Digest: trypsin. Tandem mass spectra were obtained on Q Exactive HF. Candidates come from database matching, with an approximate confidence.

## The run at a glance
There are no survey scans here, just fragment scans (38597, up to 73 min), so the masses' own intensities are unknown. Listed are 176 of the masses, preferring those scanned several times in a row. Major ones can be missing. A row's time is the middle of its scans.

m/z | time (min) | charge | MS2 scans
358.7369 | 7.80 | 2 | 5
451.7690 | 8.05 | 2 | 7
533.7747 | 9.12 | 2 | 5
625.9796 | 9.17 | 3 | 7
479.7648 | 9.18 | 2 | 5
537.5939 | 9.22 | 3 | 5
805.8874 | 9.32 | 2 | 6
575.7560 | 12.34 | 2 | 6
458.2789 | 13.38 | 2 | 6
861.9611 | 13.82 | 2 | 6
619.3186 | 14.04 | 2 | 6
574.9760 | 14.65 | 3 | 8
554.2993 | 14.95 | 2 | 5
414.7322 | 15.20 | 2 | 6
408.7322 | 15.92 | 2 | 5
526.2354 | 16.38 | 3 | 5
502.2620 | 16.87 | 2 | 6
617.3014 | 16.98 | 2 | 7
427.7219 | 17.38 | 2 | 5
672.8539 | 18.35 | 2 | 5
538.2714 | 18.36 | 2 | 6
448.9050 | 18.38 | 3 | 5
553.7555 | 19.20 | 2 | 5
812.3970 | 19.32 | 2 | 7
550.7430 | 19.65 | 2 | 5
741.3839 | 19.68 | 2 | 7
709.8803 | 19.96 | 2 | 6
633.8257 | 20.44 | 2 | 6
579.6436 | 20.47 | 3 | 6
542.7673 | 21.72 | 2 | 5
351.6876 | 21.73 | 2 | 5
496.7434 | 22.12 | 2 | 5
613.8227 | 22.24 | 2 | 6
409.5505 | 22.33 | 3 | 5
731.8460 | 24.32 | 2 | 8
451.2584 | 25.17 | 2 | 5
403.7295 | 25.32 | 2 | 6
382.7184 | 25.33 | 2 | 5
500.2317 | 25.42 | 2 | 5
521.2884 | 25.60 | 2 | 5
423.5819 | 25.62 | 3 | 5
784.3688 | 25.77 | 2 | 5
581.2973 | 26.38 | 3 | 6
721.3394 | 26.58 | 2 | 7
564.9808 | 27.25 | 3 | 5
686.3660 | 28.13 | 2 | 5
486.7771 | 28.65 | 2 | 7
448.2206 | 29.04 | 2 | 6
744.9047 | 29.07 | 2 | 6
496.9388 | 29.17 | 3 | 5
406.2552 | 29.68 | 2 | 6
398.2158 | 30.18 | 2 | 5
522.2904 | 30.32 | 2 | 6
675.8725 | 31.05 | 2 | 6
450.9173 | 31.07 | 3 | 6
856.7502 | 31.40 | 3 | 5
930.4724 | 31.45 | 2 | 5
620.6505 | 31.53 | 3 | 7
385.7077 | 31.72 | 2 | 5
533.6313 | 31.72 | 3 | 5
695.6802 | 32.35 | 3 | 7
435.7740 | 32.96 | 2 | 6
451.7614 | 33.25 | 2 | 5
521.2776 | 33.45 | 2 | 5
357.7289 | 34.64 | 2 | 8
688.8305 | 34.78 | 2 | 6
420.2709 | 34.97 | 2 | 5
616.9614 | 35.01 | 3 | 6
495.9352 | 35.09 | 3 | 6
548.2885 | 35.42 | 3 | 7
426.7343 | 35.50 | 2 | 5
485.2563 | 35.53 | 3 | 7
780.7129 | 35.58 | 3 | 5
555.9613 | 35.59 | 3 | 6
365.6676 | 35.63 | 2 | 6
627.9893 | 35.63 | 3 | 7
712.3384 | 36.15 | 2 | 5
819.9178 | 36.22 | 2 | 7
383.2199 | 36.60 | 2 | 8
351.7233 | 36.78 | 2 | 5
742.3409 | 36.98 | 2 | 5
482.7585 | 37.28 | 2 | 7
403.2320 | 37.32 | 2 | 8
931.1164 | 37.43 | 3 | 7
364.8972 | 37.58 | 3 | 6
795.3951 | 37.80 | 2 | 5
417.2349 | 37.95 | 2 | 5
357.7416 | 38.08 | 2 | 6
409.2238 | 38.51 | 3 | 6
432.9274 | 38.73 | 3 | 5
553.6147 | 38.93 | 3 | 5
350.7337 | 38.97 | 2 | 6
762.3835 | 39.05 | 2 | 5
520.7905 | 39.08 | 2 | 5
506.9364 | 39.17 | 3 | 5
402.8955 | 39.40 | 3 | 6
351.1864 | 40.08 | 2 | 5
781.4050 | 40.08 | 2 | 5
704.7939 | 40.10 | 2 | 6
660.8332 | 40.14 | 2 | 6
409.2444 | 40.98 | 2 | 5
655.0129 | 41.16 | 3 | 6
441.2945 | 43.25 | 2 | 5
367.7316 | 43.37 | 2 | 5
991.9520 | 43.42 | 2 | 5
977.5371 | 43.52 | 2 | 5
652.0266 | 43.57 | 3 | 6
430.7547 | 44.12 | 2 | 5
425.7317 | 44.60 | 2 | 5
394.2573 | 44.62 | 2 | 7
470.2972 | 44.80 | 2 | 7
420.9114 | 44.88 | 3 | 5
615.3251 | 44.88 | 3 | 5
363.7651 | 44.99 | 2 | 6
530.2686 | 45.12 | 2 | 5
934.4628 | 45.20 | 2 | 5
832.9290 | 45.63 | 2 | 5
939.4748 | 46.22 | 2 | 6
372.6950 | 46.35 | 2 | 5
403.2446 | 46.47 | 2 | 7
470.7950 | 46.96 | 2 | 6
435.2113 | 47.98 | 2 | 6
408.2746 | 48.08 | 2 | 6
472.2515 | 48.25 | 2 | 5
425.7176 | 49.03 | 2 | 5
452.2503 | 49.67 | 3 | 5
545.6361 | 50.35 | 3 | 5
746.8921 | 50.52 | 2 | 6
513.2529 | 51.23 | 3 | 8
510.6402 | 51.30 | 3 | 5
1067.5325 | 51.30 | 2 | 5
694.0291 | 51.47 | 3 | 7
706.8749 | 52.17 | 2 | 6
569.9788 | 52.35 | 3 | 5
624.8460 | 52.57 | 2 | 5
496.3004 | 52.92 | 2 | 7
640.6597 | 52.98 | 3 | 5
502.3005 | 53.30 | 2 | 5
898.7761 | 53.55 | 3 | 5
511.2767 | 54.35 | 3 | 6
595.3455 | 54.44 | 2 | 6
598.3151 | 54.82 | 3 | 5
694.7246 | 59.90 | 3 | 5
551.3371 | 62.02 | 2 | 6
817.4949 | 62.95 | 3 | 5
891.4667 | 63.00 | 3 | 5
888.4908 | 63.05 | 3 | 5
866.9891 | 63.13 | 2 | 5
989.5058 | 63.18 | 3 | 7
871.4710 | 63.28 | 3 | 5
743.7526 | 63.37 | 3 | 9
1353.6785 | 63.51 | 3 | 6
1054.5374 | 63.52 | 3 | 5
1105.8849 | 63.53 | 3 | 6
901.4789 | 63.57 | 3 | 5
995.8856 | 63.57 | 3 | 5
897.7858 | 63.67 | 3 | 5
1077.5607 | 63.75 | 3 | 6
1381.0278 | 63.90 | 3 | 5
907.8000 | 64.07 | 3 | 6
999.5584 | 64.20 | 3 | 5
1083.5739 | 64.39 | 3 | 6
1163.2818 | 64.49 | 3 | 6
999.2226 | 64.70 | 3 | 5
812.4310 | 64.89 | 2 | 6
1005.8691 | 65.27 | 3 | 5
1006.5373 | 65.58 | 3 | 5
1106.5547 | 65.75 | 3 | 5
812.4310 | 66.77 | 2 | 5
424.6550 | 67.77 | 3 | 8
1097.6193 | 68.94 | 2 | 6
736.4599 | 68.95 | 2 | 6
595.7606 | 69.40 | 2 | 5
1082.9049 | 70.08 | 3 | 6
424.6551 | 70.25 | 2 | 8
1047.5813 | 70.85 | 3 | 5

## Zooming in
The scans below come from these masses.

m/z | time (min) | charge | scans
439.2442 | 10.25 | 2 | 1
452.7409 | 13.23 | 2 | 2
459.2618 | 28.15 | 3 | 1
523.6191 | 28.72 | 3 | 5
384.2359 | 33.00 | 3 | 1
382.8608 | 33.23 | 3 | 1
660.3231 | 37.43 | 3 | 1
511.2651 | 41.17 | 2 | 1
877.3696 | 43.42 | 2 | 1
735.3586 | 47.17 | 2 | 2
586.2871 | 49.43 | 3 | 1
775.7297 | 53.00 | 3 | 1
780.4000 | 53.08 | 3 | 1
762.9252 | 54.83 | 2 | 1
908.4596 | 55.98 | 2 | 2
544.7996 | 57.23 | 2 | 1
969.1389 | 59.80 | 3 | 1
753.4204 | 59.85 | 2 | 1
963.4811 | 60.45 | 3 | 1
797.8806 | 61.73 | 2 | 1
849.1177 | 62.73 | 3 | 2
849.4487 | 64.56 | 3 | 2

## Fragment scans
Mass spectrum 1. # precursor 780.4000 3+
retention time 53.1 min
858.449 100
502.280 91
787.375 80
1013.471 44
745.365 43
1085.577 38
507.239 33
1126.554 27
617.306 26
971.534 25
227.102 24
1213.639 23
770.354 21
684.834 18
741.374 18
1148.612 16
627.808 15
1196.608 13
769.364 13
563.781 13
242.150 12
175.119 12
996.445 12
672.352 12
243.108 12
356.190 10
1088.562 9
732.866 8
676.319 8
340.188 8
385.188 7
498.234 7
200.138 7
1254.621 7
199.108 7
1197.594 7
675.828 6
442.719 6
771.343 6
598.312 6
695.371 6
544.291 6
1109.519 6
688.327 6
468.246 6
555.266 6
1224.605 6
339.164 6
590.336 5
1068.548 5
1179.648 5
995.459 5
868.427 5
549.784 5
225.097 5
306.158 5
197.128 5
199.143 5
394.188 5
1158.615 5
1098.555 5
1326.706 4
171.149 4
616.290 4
Annotated peaks: y1 = 175.119; y2 = 306.158; y4 = 502.280; y5 = 617.306; y6 = 745.365; y7 = 858.449; y8 = 971.534; y9 = 1085.577; y10 = 1213.639; b5 = 544.291; b6 = 672.352; b7 = 787.375; b7^2+ = 394.188; b8^2+ = 442.719; b9 = 1013.471; b9^2+ = 507.239; b10 = 1126.554; b10^2+ = 563.781; b11 = 1254.621; b11^2+ = 627.808; b12^2+ = 684.834; b13^2+ = 741.374; y9-NH3 = 1068.548; y10-NH3 = 1196.608; y10-H2O^2+ = 598.312; b7-H2O = 769.364; b7-NH3 = 770.354; b7-H2O^2+ = 385.188; b9-H2O = 995.459; b9-NH3 = 996.445; b9-H2O^2+ = 498.234; b10-NH3 = 1109.519; b10-NH3^2+ = 555.266; b12-H2O^2+ = 675.828; b12-NH3^2+ = 676.319; b13-NH3^2+ = 732.866; a10 = 1098.555; internal PV = 197.128; internal PE-CO = 199.108; internal PE = 227.102; internal IQ = 242.150; internal QN = 243.108; internal PEI = 340.188; internal IQN = 356.190; internal PEIQ = 468.246; internal PEIQNI = 695.371
Proposed sequence: QAK(me)AMQDPEIQNILQDPVMR
Posterior probability: 80%
Close rivals: QAKAMQD(me)PEIQNILQDPVMR (5%)
Too few site-determining ions to place the modification firmly.

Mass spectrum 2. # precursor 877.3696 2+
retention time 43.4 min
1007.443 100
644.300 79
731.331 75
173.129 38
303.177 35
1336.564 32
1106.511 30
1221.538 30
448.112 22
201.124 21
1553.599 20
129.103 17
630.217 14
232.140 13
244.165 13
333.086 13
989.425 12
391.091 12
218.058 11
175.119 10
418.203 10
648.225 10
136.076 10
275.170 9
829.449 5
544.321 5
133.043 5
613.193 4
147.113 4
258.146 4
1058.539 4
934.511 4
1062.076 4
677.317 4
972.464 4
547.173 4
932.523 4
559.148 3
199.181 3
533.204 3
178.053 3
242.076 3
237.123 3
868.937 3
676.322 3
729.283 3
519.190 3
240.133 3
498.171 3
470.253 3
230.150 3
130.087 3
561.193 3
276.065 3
Annotated peaks: y1 = 175.119; y2 = 232.140; y3 = 303.177; y4 = 418.203; y6 = 644.300; y7 = 731.331; y9 = 1007.443; y10 = 1106.511; y11 = 1221.538; y12 = 1336.564; b2 = 201.124; b3 = 258.146; b5 = 533.204; b6 = 648.225; y9-H2O = 989.425; b3-H2O = 240.133; b6-H2O = 630.217; b7-H2O = 729.283; a2 = 173.129; a3 = 230.150; internal GC(cam) = 218.058; internal C(cam)D = 276.065; internal GC(cam)D = 333.086; internal C(cam)DD = 391.091; internal GC(cam)DD = 448.112; imm. C(cam) = 133.043
Proposed sequence: SLGC(cam)DDVEFSPEDAGR
Posterior probability: 99%

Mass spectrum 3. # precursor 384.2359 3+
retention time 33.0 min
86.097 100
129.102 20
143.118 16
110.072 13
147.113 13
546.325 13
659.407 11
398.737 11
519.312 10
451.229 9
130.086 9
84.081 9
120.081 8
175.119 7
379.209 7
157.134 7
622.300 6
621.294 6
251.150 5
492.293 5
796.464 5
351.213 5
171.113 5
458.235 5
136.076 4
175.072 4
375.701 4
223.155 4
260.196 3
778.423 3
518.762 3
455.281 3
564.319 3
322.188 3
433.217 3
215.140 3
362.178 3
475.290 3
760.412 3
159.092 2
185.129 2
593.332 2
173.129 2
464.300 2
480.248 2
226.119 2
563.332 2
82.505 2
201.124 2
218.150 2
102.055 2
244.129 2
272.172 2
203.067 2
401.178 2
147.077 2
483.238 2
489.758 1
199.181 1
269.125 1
Annotated peaks: y1 = 147.113; y2 = 260.196; y5 = 475.290; y6 = 546.325; y7 = 659.407; y8 = 796.464; y8^2+ = 398.737; y9^2+ = 455.281; y11^2+ = 519.312; b2 = 171.113; b5 = 492.293; y1-H2O = 129.102; y1-NH3 = 130.086; y4-NH3^2+ = 201.124; a2 = 143.118; a5 = 464.300; internal AL-CO = 157.134; internal AL = 185.129; internal TI = 215.140; internal LH-CO = 223.155; internal LH = 251.150; internal ALH = 322.188; internal GALH = 379.209; imm. K-NH3 = 84.081; imm. L/I = 86.097; imm. H = 110.072
Proposed sequence: LGALHIAGGTIK
Posterior probability: 99%

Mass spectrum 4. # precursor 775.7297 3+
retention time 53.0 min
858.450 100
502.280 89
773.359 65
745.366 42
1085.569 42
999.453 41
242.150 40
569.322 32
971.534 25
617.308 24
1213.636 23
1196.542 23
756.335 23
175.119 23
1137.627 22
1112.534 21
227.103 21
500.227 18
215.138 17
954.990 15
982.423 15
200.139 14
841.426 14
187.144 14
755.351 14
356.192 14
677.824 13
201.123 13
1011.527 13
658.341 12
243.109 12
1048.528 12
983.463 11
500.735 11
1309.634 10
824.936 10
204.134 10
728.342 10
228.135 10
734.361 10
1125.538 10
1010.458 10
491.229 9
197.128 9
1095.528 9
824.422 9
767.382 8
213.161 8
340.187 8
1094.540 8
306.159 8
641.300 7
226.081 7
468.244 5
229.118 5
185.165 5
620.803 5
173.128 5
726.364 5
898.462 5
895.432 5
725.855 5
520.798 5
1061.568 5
Annotated peaks: y1 = 175.119; y2 = 306.159; y4 = 502.280; y5 = 617.308; y6 = 745.366; y7 = 858.450; y8 = 971.534; y9 = 1085.569; y10 = 1213.636; y15^2+ = 898.462; b6 = 658.341; b7 = 773.359; b9 = 999.453; b9^2+ = 500.227; b10 = 1112.534; b11^2+ = 620.803; b12^2+ = 677.824; b13^2+ = 734.361; y6-NH3 = 728.342; y7-NH3 = 841.426; b6-NH3 = 641.300; b7-H2O = 755.351; b7-NH3 = 756.335; b9-NH3 = 982.423; b9-H2O^2+ = 491.229; b10-H2O = 1094.540; b13-NH3^2+ = 725.855; internal PV = 197.128; internal AK = 200.139; internal PE = 227.103; internal NI = 228.135; internal IQ = 242.150; internal QN = 243.109; internal PEI = 340.187; internal IQN = 356.192; internal PEIQ = 468.244; b13-NH3^2+ 13C = 726.364
Proposed sequence: QAKAMQDPEIQNILQDPVMR
Posterior probability: 99%

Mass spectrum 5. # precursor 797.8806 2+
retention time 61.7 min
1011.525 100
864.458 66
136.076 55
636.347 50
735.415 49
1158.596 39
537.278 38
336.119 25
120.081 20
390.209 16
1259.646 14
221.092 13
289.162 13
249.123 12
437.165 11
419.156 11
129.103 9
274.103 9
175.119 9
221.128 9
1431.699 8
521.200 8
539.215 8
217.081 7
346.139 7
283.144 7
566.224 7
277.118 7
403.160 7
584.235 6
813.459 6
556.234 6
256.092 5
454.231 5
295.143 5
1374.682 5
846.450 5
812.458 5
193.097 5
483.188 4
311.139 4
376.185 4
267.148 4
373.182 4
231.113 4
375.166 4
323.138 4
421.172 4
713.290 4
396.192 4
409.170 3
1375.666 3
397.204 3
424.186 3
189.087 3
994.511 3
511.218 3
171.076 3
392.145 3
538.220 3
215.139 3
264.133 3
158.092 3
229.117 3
Annotated peaks: y1 = 175.119; y3 = 289.162; y4 = 390.209; y5 = 537.278; y6 = 636.347; y7 = 735.415; y8 = 864.458; y9 = 1011.525; y10 = 1158.596; y11 = 1259.646; y13 = 1431.699; b2 = 221.092; b3 = 336.119; b4 = 437.165; b5 = 584.235; y1-NH3 = 158.092; y4-NH3 = 373.182; y8-H2O = 846.450; b4-H2O = 419.156; b5-H2O = 566.224; b6-H2O = 713.290; a2 = 193.097; a4 = 409.170; internal DT-CO = 189.087; internal DT = 217.081; internal TF-CO = 221.128; internal EV = 229.117; internal TF-H2O = 231.113; internal TF = 249.123; internal GDT-H2O = 256.092; internal FF-CO = 267.148; internal GDT = 274.103; internal FE = 277.118; internal FF = 295.143; internal FEV = 376.185; internal TFF = 396.192; internal GDTF = 421.172; internal FFE = 424.186; internal DTFF = 511.218; imm. F = 120.081; imm. Y = 136.076
Proposed sequence: YGDTFFEVVFTGGR
Posterior probability: 99%

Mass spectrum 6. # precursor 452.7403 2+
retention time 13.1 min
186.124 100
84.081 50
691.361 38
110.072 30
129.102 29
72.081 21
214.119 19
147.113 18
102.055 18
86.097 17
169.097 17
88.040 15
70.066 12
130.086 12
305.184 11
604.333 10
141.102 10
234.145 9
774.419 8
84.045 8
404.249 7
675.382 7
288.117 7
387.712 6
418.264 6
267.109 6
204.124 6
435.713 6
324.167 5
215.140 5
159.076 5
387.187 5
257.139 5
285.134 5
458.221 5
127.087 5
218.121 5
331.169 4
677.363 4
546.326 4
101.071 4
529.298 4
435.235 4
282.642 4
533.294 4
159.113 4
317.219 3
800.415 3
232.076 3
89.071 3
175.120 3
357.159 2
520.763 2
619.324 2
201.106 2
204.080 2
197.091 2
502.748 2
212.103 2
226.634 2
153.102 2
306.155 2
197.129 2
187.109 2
Annotated peaks: y1 = 147.113; y2 = 234.145; y3 = 305.184; y4 = 404.249; y5 = 533.294; y6 = 604.333; y7 = 691.361; b2 = 214.119; y1-H2O = 129.102; y1-NH3 = 130.086; b2-NH3 = 197.091; a2 = 186.124; internal SA = 159.076; internal VS-CO = 159.113; internal VS-H2O = 169.097; internal VS = 187.109; internal SAE = 288.117; internal VSAE = 387.187; imm. V = 72.081; imm. E-H2O = 84.045; imm. K-NH3 = 84.081; imm. E = 102.055
Proposed sequence: NVSAEVASK
Posterior probability: 99%
Another precursor seems to contribute: KSVHEPMQTGLK (3+), giving y3 = 317.219; y4 = 418.264; y5 = 546.326; y6 = 677.363; y7 = 774.419

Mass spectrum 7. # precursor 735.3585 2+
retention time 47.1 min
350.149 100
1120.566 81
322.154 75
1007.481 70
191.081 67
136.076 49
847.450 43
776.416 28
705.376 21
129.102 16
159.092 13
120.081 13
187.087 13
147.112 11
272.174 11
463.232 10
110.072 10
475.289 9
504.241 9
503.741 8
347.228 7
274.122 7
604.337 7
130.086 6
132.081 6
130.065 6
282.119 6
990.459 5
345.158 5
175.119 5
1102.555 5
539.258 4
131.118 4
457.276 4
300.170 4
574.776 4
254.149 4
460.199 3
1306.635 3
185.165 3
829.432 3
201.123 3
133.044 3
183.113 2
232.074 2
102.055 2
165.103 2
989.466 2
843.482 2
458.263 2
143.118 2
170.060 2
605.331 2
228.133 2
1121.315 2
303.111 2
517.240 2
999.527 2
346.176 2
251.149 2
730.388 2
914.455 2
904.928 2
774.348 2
Annotated peaks: y1 = 147.112; y3 = 347.228; y4 = 475.289; y6 = 705.376; y7 = 776.416; y8 = 847.450; y9 = 1007.481; y9^2+ = 504.241; y10 = 1120.566; y11 = 1306.635; b2 = 350.149; b3 = 463.232; y1-H2O = 129.102; y1-NH3 = 130.086; y4-H2O = 457.276; y4-NH3 = 458.263; y8-H2O = 829.432; y9-H2O = 989.466; y9-NH3 = 990.459; y10-H2O = 1102.555; a2 = 322.154; internal SI-H2O = 183.113; internal SI = 201.123; internal C(cam)A = 232.074; internal WL-CO = 272.174; internal LC(cam) = 274.122; internal WL = 300.170; internal C(cam)AA = 303.111; internal LC(cam)A = 345.158; internal WLC(cam) = 460.199; imm. E = 102.055; imm. C(cam) = 133.044; imm. Y = 136.076; imm. W = 159.092
Proposed sequence: YWLC(cam)AATEQSIK
Posterior probability: 99%

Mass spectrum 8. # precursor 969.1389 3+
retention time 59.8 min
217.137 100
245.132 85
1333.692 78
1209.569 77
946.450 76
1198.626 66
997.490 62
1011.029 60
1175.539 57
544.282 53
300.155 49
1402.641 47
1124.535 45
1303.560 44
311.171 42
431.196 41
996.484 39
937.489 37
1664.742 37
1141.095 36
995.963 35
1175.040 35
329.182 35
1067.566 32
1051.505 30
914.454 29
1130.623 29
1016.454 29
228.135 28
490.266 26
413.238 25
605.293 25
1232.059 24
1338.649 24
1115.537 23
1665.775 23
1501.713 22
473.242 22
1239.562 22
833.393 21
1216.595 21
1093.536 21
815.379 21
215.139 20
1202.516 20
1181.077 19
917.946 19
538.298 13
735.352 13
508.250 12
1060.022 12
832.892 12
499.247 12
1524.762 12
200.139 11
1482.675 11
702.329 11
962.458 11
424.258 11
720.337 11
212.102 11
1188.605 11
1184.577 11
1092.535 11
Annotated peaks: y4 = 508.250; y9 = 1016.454; y11 = 1202.516; y12 = 1303.560; y13 = 1402.641; y14 = 1501.713; y15 = 1664.742; y15^2+ = 832.892; y17^2+ = 917.946; y18^2+ = 946.450; y19^2+ = 995.963; y20^2+ = 1060.022; y21^2+ = 1124.535; y22^2+ = 1181.077; y23^2+ = 1216.595; b2 = 245.132; b4 = 473.242; b5 = 544.282; b8 = 914.454; y8-H2O^2+ = 431.196; y12-CH4SO = 1239.562; y20-NH3^2+ = 1051.505; y21-CH4SO^2+ = 1092.535; y21-H2O^2+ = 1115.537; a2 = 217.137; internal QV-CO = 200.139; internal QV = 228.135; internal LDA = 300.155; internal ILDA = 413.238; y15^2+ 13C = 833.393
Proposed sequence: MILDAIEQVGGIYVVTADHGNAEDM(ox)VK as its M+1 isotope
Posterior probability: 99%

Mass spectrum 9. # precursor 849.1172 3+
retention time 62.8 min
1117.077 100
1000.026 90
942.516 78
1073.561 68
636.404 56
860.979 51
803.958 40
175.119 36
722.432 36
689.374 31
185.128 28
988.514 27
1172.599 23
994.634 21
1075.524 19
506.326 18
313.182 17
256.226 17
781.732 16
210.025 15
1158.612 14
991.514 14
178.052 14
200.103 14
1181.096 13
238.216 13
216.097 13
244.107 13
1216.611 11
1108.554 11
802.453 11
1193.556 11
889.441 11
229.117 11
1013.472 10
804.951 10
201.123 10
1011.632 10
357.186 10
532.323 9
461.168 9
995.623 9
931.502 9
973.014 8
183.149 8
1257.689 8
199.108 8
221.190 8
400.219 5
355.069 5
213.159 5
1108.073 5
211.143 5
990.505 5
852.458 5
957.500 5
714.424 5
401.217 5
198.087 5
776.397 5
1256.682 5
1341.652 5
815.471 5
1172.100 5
Annotated peaks: y1 = 175.119; y4 = 532.323; y8 = 1011.632; y8^2+ = 506.326; y10^2+ = 636.404; y12^2+ = 722.432; y13^2+ = 803.958; y14^2+ = 860.979; y15^2+ = 942.516; y16^2+ = 1000.026; y17^2+ = 1073.561; y18^2+ = 1117.077; y19^2+ = 1181.096; y20^2+ = 1216.611; b2 = 185.128; b3 = 313.182; b4 = 400.219; y14-NH3^2+ = 852.458; y16-NH3^2+ = 991.514; y18-H2O^2+ = 1108.073; y18-NH3^2+ = 1108.554; y19-H2O^2+ = 1172.100; y19-NH3^2+ = 1172.599; internal IP-CO = 183.149; internal QS-H2O = 198.087; internal AQ = 200.103; internal IP = 211.143; internal QS = 216.097
Proposed sequence: LAQSFDYNYGDFIPLLRPFLR
Posterior probability: 90%

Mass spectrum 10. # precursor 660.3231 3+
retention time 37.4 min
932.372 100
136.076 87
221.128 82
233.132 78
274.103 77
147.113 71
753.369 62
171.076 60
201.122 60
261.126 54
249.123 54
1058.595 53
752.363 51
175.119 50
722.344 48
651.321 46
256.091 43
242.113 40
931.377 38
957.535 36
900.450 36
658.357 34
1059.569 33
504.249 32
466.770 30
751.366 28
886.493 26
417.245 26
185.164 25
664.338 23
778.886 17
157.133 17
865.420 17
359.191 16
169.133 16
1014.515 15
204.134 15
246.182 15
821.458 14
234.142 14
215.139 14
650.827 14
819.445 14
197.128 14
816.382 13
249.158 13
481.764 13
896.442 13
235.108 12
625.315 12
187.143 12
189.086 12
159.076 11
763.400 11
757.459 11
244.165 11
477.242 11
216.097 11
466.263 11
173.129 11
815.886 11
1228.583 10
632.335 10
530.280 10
Annotated peaks: y1 = 147.113; y2 = 246.182; y6 = 664.338; y7 = 763.400; y8 = 900.450; y11 = 1228.583; y13^2+ = 722.344; y14^2+ = 778.886; b2 = 189.086; b7 = 751.366; b8 = 865.420; b2-H2O = 171.076; b3-H2O = 242.113; imm. Y = 136.076
Proposed sequence: TSAYISQNDVHVGEMTVK
Posterior probability: 99%

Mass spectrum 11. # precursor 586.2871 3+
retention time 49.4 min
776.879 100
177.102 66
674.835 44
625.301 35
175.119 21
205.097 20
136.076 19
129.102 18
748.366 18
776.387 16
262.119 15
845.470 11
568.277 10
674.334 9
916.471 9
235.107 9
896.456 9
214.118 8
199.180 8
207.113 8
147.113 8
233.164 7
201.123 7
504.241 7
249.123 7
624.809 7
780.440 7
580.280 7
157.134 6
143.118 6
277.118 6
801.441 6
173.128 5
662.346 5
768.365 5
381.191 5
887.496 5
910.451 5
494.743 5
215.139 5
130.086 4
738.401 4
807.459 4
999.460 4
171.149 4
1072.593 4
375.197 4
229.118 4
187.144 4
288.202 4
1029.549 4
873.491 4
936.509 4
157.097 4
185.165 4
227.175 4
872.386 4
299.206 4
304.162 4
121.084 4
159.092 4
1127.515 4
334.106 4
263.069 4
Annotated peaks: y1 = 175.119; y2 = 304.162; y3 = 375.197; y8^2+ = 494.743; y9^2+ = 568.277; y10^2+ = 625.301; y11^2+ = 674.835; y12^2+ = 748.366; y13^2+ = 776.879; b2 = 205.097; b3 = 262.119; y7-NH3 = 872.386; y13-NH3^2+ = 768.365; a2 = 177.102; prec-H2O^3+ = 580.280; internal VN = 214.118
Proposed sequence: GFGFVNFVNREDAER
Posterior probability: 99%

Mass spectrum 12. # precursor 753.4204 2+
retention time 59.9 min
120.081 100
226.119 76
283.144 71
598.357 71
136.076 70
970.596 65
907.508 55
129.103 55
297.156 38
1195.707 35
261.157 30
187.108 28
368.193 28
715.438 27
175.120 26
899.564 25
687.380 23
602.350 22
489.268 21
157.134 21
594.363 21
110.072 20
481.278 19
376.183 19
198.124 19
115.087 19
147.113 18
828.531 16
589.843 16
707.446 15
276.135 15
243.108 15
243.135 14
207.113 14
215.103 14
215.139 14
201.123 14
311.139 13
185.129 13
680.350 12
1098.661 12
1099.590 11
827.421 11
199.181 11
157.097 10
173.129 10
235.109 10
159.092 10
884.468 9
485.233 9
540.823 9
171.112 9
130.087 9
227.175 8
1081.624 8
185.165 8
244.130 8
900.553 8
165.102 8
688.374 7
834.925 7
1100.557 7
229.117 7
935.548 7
Annotated peaks: y1 = 147.113; y2 = 261.157; y3 = 376.183; y4 = 489.268; y5 = 602.350; y6 = 715.438; y8 = 899.564; y9 = 970.596; y10 = 1098.661; y11 = 1195.707; y11^2+ = 598.357; b2 = 311.139; y1-H2O = 129.103; y1-NH3 = 130.087; y2-NH3 = 244.130; y10-NH3 = 1081.624; y10-H2O^2+ = 540.823; y11-NH3^2+ = 589.843; a2 = 283.144; internal AL-CO = 157.134; internal AL = 185.129; internal PQ-CO = 198.124; internal LL-CO = 199.181; internal LD-CO = 201.123; internal PQ = 226.119; internal LL = 227.175; internal LD = 229.117; internal PQA = 297.156; internal PQAA = 368.193; internal PQAAL = 481.278; internal PQAALL = 594.363; imm. F = 120.081; imm. Y = 136.076
Proposed sequence: YFPQAALLLLDNK
Posterior probability: 99%

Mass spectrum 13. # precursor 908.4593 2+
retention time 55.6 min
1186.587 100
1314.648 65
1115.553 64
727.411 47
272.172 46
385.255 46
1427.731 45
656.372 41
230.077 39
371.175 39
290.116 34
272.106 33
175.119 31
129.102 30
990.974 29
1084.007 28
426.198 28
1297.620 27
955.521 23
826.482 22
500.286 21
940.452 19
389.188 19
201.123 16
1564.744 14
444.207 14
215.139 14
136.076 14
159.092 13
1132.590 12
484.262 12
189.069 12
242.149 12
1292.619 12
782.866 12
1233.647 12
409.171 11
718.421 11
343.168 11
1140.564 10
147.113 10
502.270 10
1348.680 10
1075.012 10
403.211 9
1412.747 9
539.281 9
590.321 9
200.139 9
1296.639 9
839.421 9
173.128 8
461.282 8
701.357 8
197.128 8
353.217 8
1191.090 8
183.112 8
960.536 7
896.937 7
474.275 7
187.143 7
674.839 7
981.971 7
Annotated peaks: y1 = 175.119; y2 = 272.172; y3 = 385.255; y4 = 500.286; y6 = 656.372; y7 = 727.411; y8 = 826.482; y9 = 955.521; y10 = 1115.553; y11 = 1186.587; y12 = 1314.648; y13 = 1427.731; b2 = 189.069; b3 = 290.116; b4 = 389.188; b5 = 502.270; b7 = 701.357; y12-H2O = 1296.639; y12-NH3 = 1297.620; b3-H2O = 272.106; b4-H2O = 371.175; b5-H2O = 484.262; a5 = 474.275; internal TV-CO = 173.128; internal TV-H2O = 183.112; internal TV = 201.123; internal LQ = 242.149
Proposed sequence: GMTVLQAC(cam)EVAGVDIPR
Posterior probability: 99%

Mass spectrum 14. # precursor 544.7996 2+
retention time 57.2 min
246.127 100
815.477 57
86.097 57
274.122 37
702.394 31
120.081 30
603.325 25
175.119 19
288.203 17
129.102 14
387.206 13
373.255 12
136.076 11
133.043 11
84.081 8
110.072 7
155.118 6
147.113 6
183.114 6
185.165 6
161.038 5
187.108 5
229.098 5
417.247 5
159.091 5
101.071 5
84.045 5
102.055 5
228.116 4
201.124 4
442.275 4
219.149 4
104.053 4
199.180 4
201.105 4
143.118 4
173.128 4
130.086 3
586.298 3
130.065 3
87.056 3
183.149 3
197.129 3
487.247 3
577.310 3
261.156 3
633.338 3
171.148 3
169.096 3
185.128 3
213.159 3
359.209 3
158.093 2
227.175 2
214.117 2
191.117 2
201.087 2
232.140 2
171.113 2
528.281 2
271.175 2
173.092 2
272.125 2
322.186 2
Annotated peaks: y1 = 175.119; y2 = 288.203; y3 = 417.247; y4 = 603.325; y5 = 702.394; y6 = 815.477; b2 = 274.122; b3 = 387.206; y1-NH3 = 158.093; y2-NH3 = 271.175; y4-NH3 = 586.298; a1 = 133.043; a2 = 246.127; a3 = 359.209; internal IV-CO = 185.165; internal II-CO = 199.180; internal IV = 213.159; internal II = 227.175; internal IVWE = 528.281; imm. E-H2O = 84.045; imm. L/I = 86.097; imm. E = 102.055; imm. W = 159.091
Proposed sequence: C(cam)IIVWELR
Posterior probability: 99%

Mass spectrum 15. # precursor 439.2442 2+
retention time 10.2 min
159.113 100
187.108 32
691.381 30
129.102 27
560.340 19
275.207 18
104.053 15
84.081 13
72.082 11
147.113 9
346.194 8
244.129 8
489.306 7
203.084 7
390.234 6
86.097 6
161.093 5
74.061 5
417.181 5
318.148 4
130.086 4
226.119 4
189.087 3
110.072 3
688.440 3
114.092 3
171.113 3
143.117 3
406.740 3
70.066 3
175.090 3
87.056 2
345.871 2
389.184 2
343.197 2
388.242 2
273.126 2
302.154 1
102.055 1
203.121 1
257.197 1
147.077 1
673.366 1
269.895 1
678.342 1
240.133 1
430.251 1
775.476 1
Annotated peaks: y1 = 147.113; y2 = 275.207; y3 = 390.234; y4 = 489.306; y5 = 560.340; y6 = 691.381; y6^2+ = 346.194; b2 = 187.108; b3 = 318.148; b4 = 389.184; y1-H2O = 129.102; y1-NH3 = 130.086; y2-H2O = 257.197; y6-H2O = 673.366; a2 = 159.113; internal AV-CO = 143.117; internal AV = 171.113; internal MA-CO = 175.090; internal MA = 203.084; internal DK = 244.129; internal VMA = 302.154; internal VDK = 343.197; internal MAVD = 417.181; imm. V = 72.082; imm. K-NH3 = 84.081; imm. M = 104.053
Proposed sequence: SVMAVDKK
Posterior probability: 99%

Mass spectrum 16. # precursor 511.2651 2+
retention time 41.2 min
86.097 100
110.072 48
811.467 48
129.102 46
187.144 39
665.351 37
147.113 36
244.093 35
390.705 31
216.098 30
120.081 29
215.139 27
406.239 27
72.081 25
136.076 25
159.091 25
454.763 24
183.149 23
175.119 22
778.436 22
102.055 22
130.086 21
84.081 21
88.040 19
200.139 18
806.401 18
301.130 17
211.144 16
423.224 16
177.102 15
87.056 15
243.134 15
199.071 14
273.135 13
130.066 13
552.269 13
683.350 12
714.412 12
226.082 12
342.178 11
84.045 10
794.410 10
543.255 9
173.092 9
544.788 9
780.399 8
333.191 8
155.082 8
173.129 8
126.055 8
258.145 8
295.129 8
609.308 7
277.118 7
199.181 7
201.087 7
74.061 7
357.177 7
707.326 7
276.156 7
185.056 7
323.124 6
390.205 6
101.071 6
Annotated peaks: y1 = 147.113; y2 = 276.156; y3 = 423.224; y4 = 552.269; y5 = 665.351; y6 = 778.436; b2 = 244.093; b3 = 357.177; y1-H2O = 129.102; y1-NH3 = 130.086; y2-H2O = 258.145; b2-H2O = 226.082; a1 = 87.056; a2 = 216.098; internal LEF = 390.205; imm. E-H2O = 84.045; imm. K-NH3 = 84.081; imm. L/I = 86.097; imm. E = 102.055; imm. F = 120.081
Proposed sequence: NEILEFEK
Posterior probability: 95%

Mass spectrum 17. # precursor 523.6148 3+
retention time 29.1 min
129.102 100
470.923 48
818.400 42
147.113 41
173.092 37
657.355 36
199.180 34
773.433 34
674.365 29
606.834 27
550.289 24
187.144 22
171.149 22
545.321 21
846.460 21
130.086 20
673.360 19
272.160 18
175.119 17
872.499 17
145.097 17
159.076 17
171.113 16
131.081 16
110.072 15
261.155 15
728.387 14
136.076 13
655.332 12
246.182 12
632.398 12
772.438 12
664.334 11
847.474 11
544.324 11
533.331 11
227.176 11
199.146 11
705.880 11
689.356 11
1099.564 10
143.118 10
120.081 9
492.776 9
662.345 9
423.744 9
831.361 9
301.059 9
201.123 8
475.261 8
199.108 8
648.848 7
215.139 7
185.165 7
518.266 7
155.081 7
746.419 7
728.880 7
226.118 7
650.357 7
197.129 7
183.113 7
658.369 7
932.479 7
Annotated peaks: y1 = 147.113; y2 = 246.182; y5 = 533.331; y6 = 632.398; y9^2+ = 492.776; y10 = 1099.564; y10^2+ = 550.289; y11^2+ = 606.834; y12^2+ = 657.355; y13^2+ = 705.880; y13^3+ = 470.923; b2 = 159.076; y1-H2O = 129.102; y1-NH3 = 130.086; y4-NH3^2+ = 215.139; y12-NH3^2+ = 648.848; a2 = 131.081; imm. H = 110.072
Proposed sequence: TGPTLDNTHVSTVVK
Posterior probability: 99%

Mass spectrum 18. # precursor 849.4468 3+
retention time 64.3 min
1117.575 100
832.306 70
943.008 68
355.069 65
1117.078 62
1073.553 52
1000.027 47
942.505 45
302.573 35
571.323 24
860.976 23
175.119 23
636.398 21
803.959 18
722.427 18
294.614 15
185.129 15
Annotated peaks: y1 = 175.119; y10^2+ = 636.398; y12^2+ = 722.427; y13^2+ = 803.959; y14^2+ = 860.976; y15^2+ = 942.505; y16^2+ = 1000.027; y17^2+ = 1073.553; y18^2+ = 1117.078; b2 = 185.129; y15^2+ 13C = 943.008; y18^2+ 13C = 1117.575
Proposed sequence: LAQSFDYNYGDFIPLLRPFLR as its M+1 isotope
Posterior probability: 98%

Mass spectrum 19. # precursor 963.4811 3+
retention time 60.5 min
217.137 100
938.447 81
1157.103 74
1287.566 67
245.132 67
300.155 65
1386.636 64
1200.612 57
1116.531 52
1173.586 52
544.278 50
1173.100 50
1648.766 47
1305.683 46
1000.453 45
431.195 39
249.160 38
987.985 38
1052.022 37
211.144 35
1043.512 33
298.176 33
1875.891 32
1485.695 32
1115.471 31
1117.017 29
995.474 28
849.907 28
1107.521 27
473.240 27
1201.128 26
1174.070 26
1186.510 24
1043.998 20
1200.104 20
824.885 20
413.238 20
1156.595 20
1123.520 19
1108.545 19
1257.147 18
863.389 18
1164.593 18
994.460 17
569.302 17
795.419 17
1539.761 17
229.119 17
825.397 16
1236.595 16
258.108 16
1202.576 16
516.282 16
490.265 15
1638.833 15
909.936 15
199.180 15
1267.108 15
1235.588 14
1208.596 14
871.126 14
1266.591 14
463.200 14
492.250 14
Annotated peaks: y4 = 492.250; y8 = 863.389; y9 = 1000.453; y10 = 1115.471; y11 = 1186.510; y12 = 1287.566; y13 = 1386.636; y14 = 1485.695; y15 = 1648.766; y15^2+ = 824.885; y17^2+ = 909.936; y18 = 1875.891; y18^2+ = 938.447; y19^2+ = 987.985; y20^2+ = 1052.022; y21^2+ = 1116.531; y23^2+ = 1208.596; b2 = 245.132; b4 = 473.240; b5 = 544.278; y20-NH3^2+ = 1043.512; y21-H2O^2+ = 1107.521; a2 = 217.137; a5 = 516.282; internal LD = 229.119; internal EQ = 258.108; internal LDA = 300.155; internal ILDA = 413.238
Proposed sequence: MILDAIEQVGGIYVVTADHGNAEDMVK
Posterior probability: 99%

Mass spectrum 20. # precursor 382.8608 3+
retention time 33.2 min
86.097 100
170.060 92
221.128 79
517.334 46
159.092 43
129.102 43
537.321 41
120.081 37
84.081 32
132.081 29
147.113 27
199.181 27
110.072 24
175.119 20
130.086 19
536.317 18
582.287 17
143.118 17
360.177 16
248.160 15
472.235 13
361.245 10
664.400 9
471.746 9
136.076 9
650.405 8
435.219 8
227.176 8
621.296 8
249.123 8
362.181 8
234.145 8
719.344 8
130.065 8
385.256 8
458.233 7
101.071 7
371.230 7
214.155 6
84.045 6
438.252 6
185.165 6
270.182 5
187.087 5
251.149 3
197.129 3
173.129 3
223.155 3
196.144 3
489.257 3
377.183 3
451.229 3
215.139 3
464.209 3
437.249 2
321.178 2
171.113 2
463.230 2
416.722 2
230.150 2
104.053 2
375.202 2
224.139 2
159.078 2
Annotated peaks: y1 = 147.113; y2 = 234.145; y3 = 321.178; y4 = 435.219; y5 = 582.287; y6 = 719.344; y6^2+ = 360.177; y7^2+ = 416.722; y1-H2O = 129.102; y1-NH3 = 130.086; y8-H2O^2+ = 471.746; y8-NH3^2+ = 472.235; prec-NH3^3+ = 377.183; imm. Q-NH3 = 84.045; imm. K-NH3 = 84.081; imm. L/I = 86.097; imm. Q = 101.071; imm. H = 110.072; imm. F = 120.081; imm. W = 159.092
Proposed sequence: WQLHFNSSK
Posterior probability: 99%

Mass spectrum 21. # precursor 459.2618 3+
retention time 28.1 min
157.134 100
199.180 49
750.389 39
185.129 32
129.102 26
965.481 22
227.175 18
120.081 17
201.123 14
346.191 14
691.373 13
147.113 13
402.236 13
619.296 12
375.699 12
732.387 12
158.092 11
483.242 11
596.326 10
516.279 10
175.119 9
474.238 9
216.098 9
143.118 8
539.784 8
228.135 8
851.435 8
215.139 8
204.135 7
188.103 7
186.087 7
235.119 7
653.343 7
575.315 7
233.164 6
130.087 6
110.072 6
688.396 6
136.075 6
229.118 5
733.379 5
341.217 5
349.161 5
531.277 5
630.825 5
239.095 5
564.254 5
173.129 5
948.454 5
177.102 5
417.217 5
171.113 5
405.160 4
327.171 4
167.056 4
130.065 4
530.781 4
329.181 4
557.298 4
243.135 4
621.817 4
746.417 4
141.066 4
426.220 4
Annotated peaks: y1 = 147.113; y2 = 204.135; y4 = 402.236; y5 = 516.279; y6 = 653.343; y6^2+ = 327.171; y7 = 750.389; y7^2+ = 375.699; y8 = 851.435; y8^2+ = 426.220; y9 = 965.481; y9^2+ = 483.242; y10^2+ = 539.784; y11^2+ = 596.326; b2 = 185.129; y1-H2O = 129.102; y1-NH3 = 130.087; y7-H2O = 732.387; y8-H2O^2+ = 417.217; y9-NH3 = 948.454; y9-H2O^2+ = 474.238; y10-H2O^2+ = 530.781; y10-NH3^2+ = 531.277; a2 = 157.134; internal NT-CO = 188.103; internal IL-CO = 199.180; internal NT = 216.098; internal IL = 227.175; internal LN = 228.135; internal PH = 235.119; internal LNT = 329.181; internal LLN = 341.217; internal PHN = 349.161; imm. H = 110.072
Proposed sequence: AILLNTPHNPTGK
Posterior probability: 50%
Close rivals: AILINTPHNPTGK (50%)
Leucine and isoleucine cannot be told apart here.

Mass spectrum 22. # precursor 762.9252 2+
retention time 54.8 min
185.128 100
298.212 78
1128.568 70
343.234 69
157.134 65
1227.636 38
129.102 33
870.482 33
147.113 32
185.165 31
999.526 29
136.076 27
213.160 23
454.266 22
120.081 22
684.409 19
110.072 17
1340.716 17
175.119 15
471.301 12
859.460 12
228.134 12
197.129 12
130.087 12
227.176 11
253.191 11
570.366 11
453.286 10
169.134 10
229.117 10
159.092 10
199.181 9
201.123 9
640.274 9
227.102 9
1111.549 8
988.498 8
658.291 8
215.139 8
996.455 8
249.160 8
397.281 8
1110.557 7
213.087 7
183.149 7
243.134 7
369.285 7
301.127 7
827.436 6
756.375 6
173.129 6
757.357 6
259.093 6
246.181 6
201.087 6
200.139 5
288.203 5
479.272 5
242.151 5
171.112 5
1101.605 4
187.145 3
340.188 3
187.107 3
Annotated peaks: y1 = 147.113; y2 = 246.181; y3 = 343.234; y5 = 570.366; y6 = 684.409; y7 = 870.482; y8 = 999.526; y9 = 1128.568; y10 = 1227.636; y11 = 1340.716; b2 = 185.128; b3 = 298.212; b4 = 397.281; y1-H2O = 129.102; y1-NH3 = 130.087; y4-NH3 = 454.266; y9-H2O = 1110.557; y9-NH3 = 1111.549; a2 = 157.134; a4 = 369.285; internal PV-CO = 169.134; internal LV-CO = 185.165; internal PV = 197.129; internal IL-CO = 199.181; internal VQ-CO = 200.139; internal VE-CO = 201.123; internal LV = 213.160; internal IL = 227.176; internal VQ = 228.134; internal VE = 229.117; internal EE = 259.093; internal WN = 301.127; imm. W = 159.092
Proposed sequence: AILVEEWNVQPVK
Posterior probability: 99%

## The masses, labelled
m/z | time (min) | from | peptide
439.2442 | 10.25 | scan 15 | SVMAVDKK
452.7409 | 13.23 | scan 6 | NVSAEVASK
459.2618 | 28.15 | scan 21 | AILLNTPHNPTGK (I or L uncertain)
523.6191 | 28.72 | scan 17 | TGPTLDNTHVSTVVK
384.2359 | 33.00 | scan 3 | LGALHIAGGTIK
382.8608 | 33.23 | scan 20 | WQLHFNSSK
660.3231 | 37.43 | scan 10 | TSAYISQNDVHVGEMTVK
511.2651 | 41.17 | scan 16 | NEILEFEK
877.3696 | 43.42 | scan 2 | SLGC(cam)DDVEFSPEDAGR
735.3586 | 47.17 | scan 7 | YWLC(cam)AATEQSIK
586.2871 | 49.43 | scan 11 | GFGFVNFVNREDAER
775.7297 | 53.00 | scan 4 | QAKAMQDPEIQNILQDPVMR
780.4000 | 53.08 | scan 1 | QAK(me)AMQDPEIQNILQDPVMR (site uncertain)
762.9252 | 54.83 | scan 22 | AILVEEWNVQPVK
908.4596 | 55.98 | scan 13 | GMTVLQAC(cam)EVAGVDIPR
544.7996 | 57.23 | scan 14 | C(cam)IIVWELR
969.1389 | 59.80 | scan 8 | MILDAIEQVGGIYVVTADHGNAEDM(ox)VK as its M+1 isotope
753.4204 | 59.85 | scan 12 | YFPQAALLLLDNK
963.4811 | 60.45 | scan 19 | MILDAIEQVGGIYVVTADHGNAEDMVK
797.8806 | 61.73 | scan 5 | YGDTFFEVVFTGGR
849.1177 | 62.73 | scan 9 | LAQSFDYNYGDFIPLLRPFLR
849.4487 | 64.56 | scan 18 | LAQSFDYNYGDFIPLLRPFLR as its M+1 isotope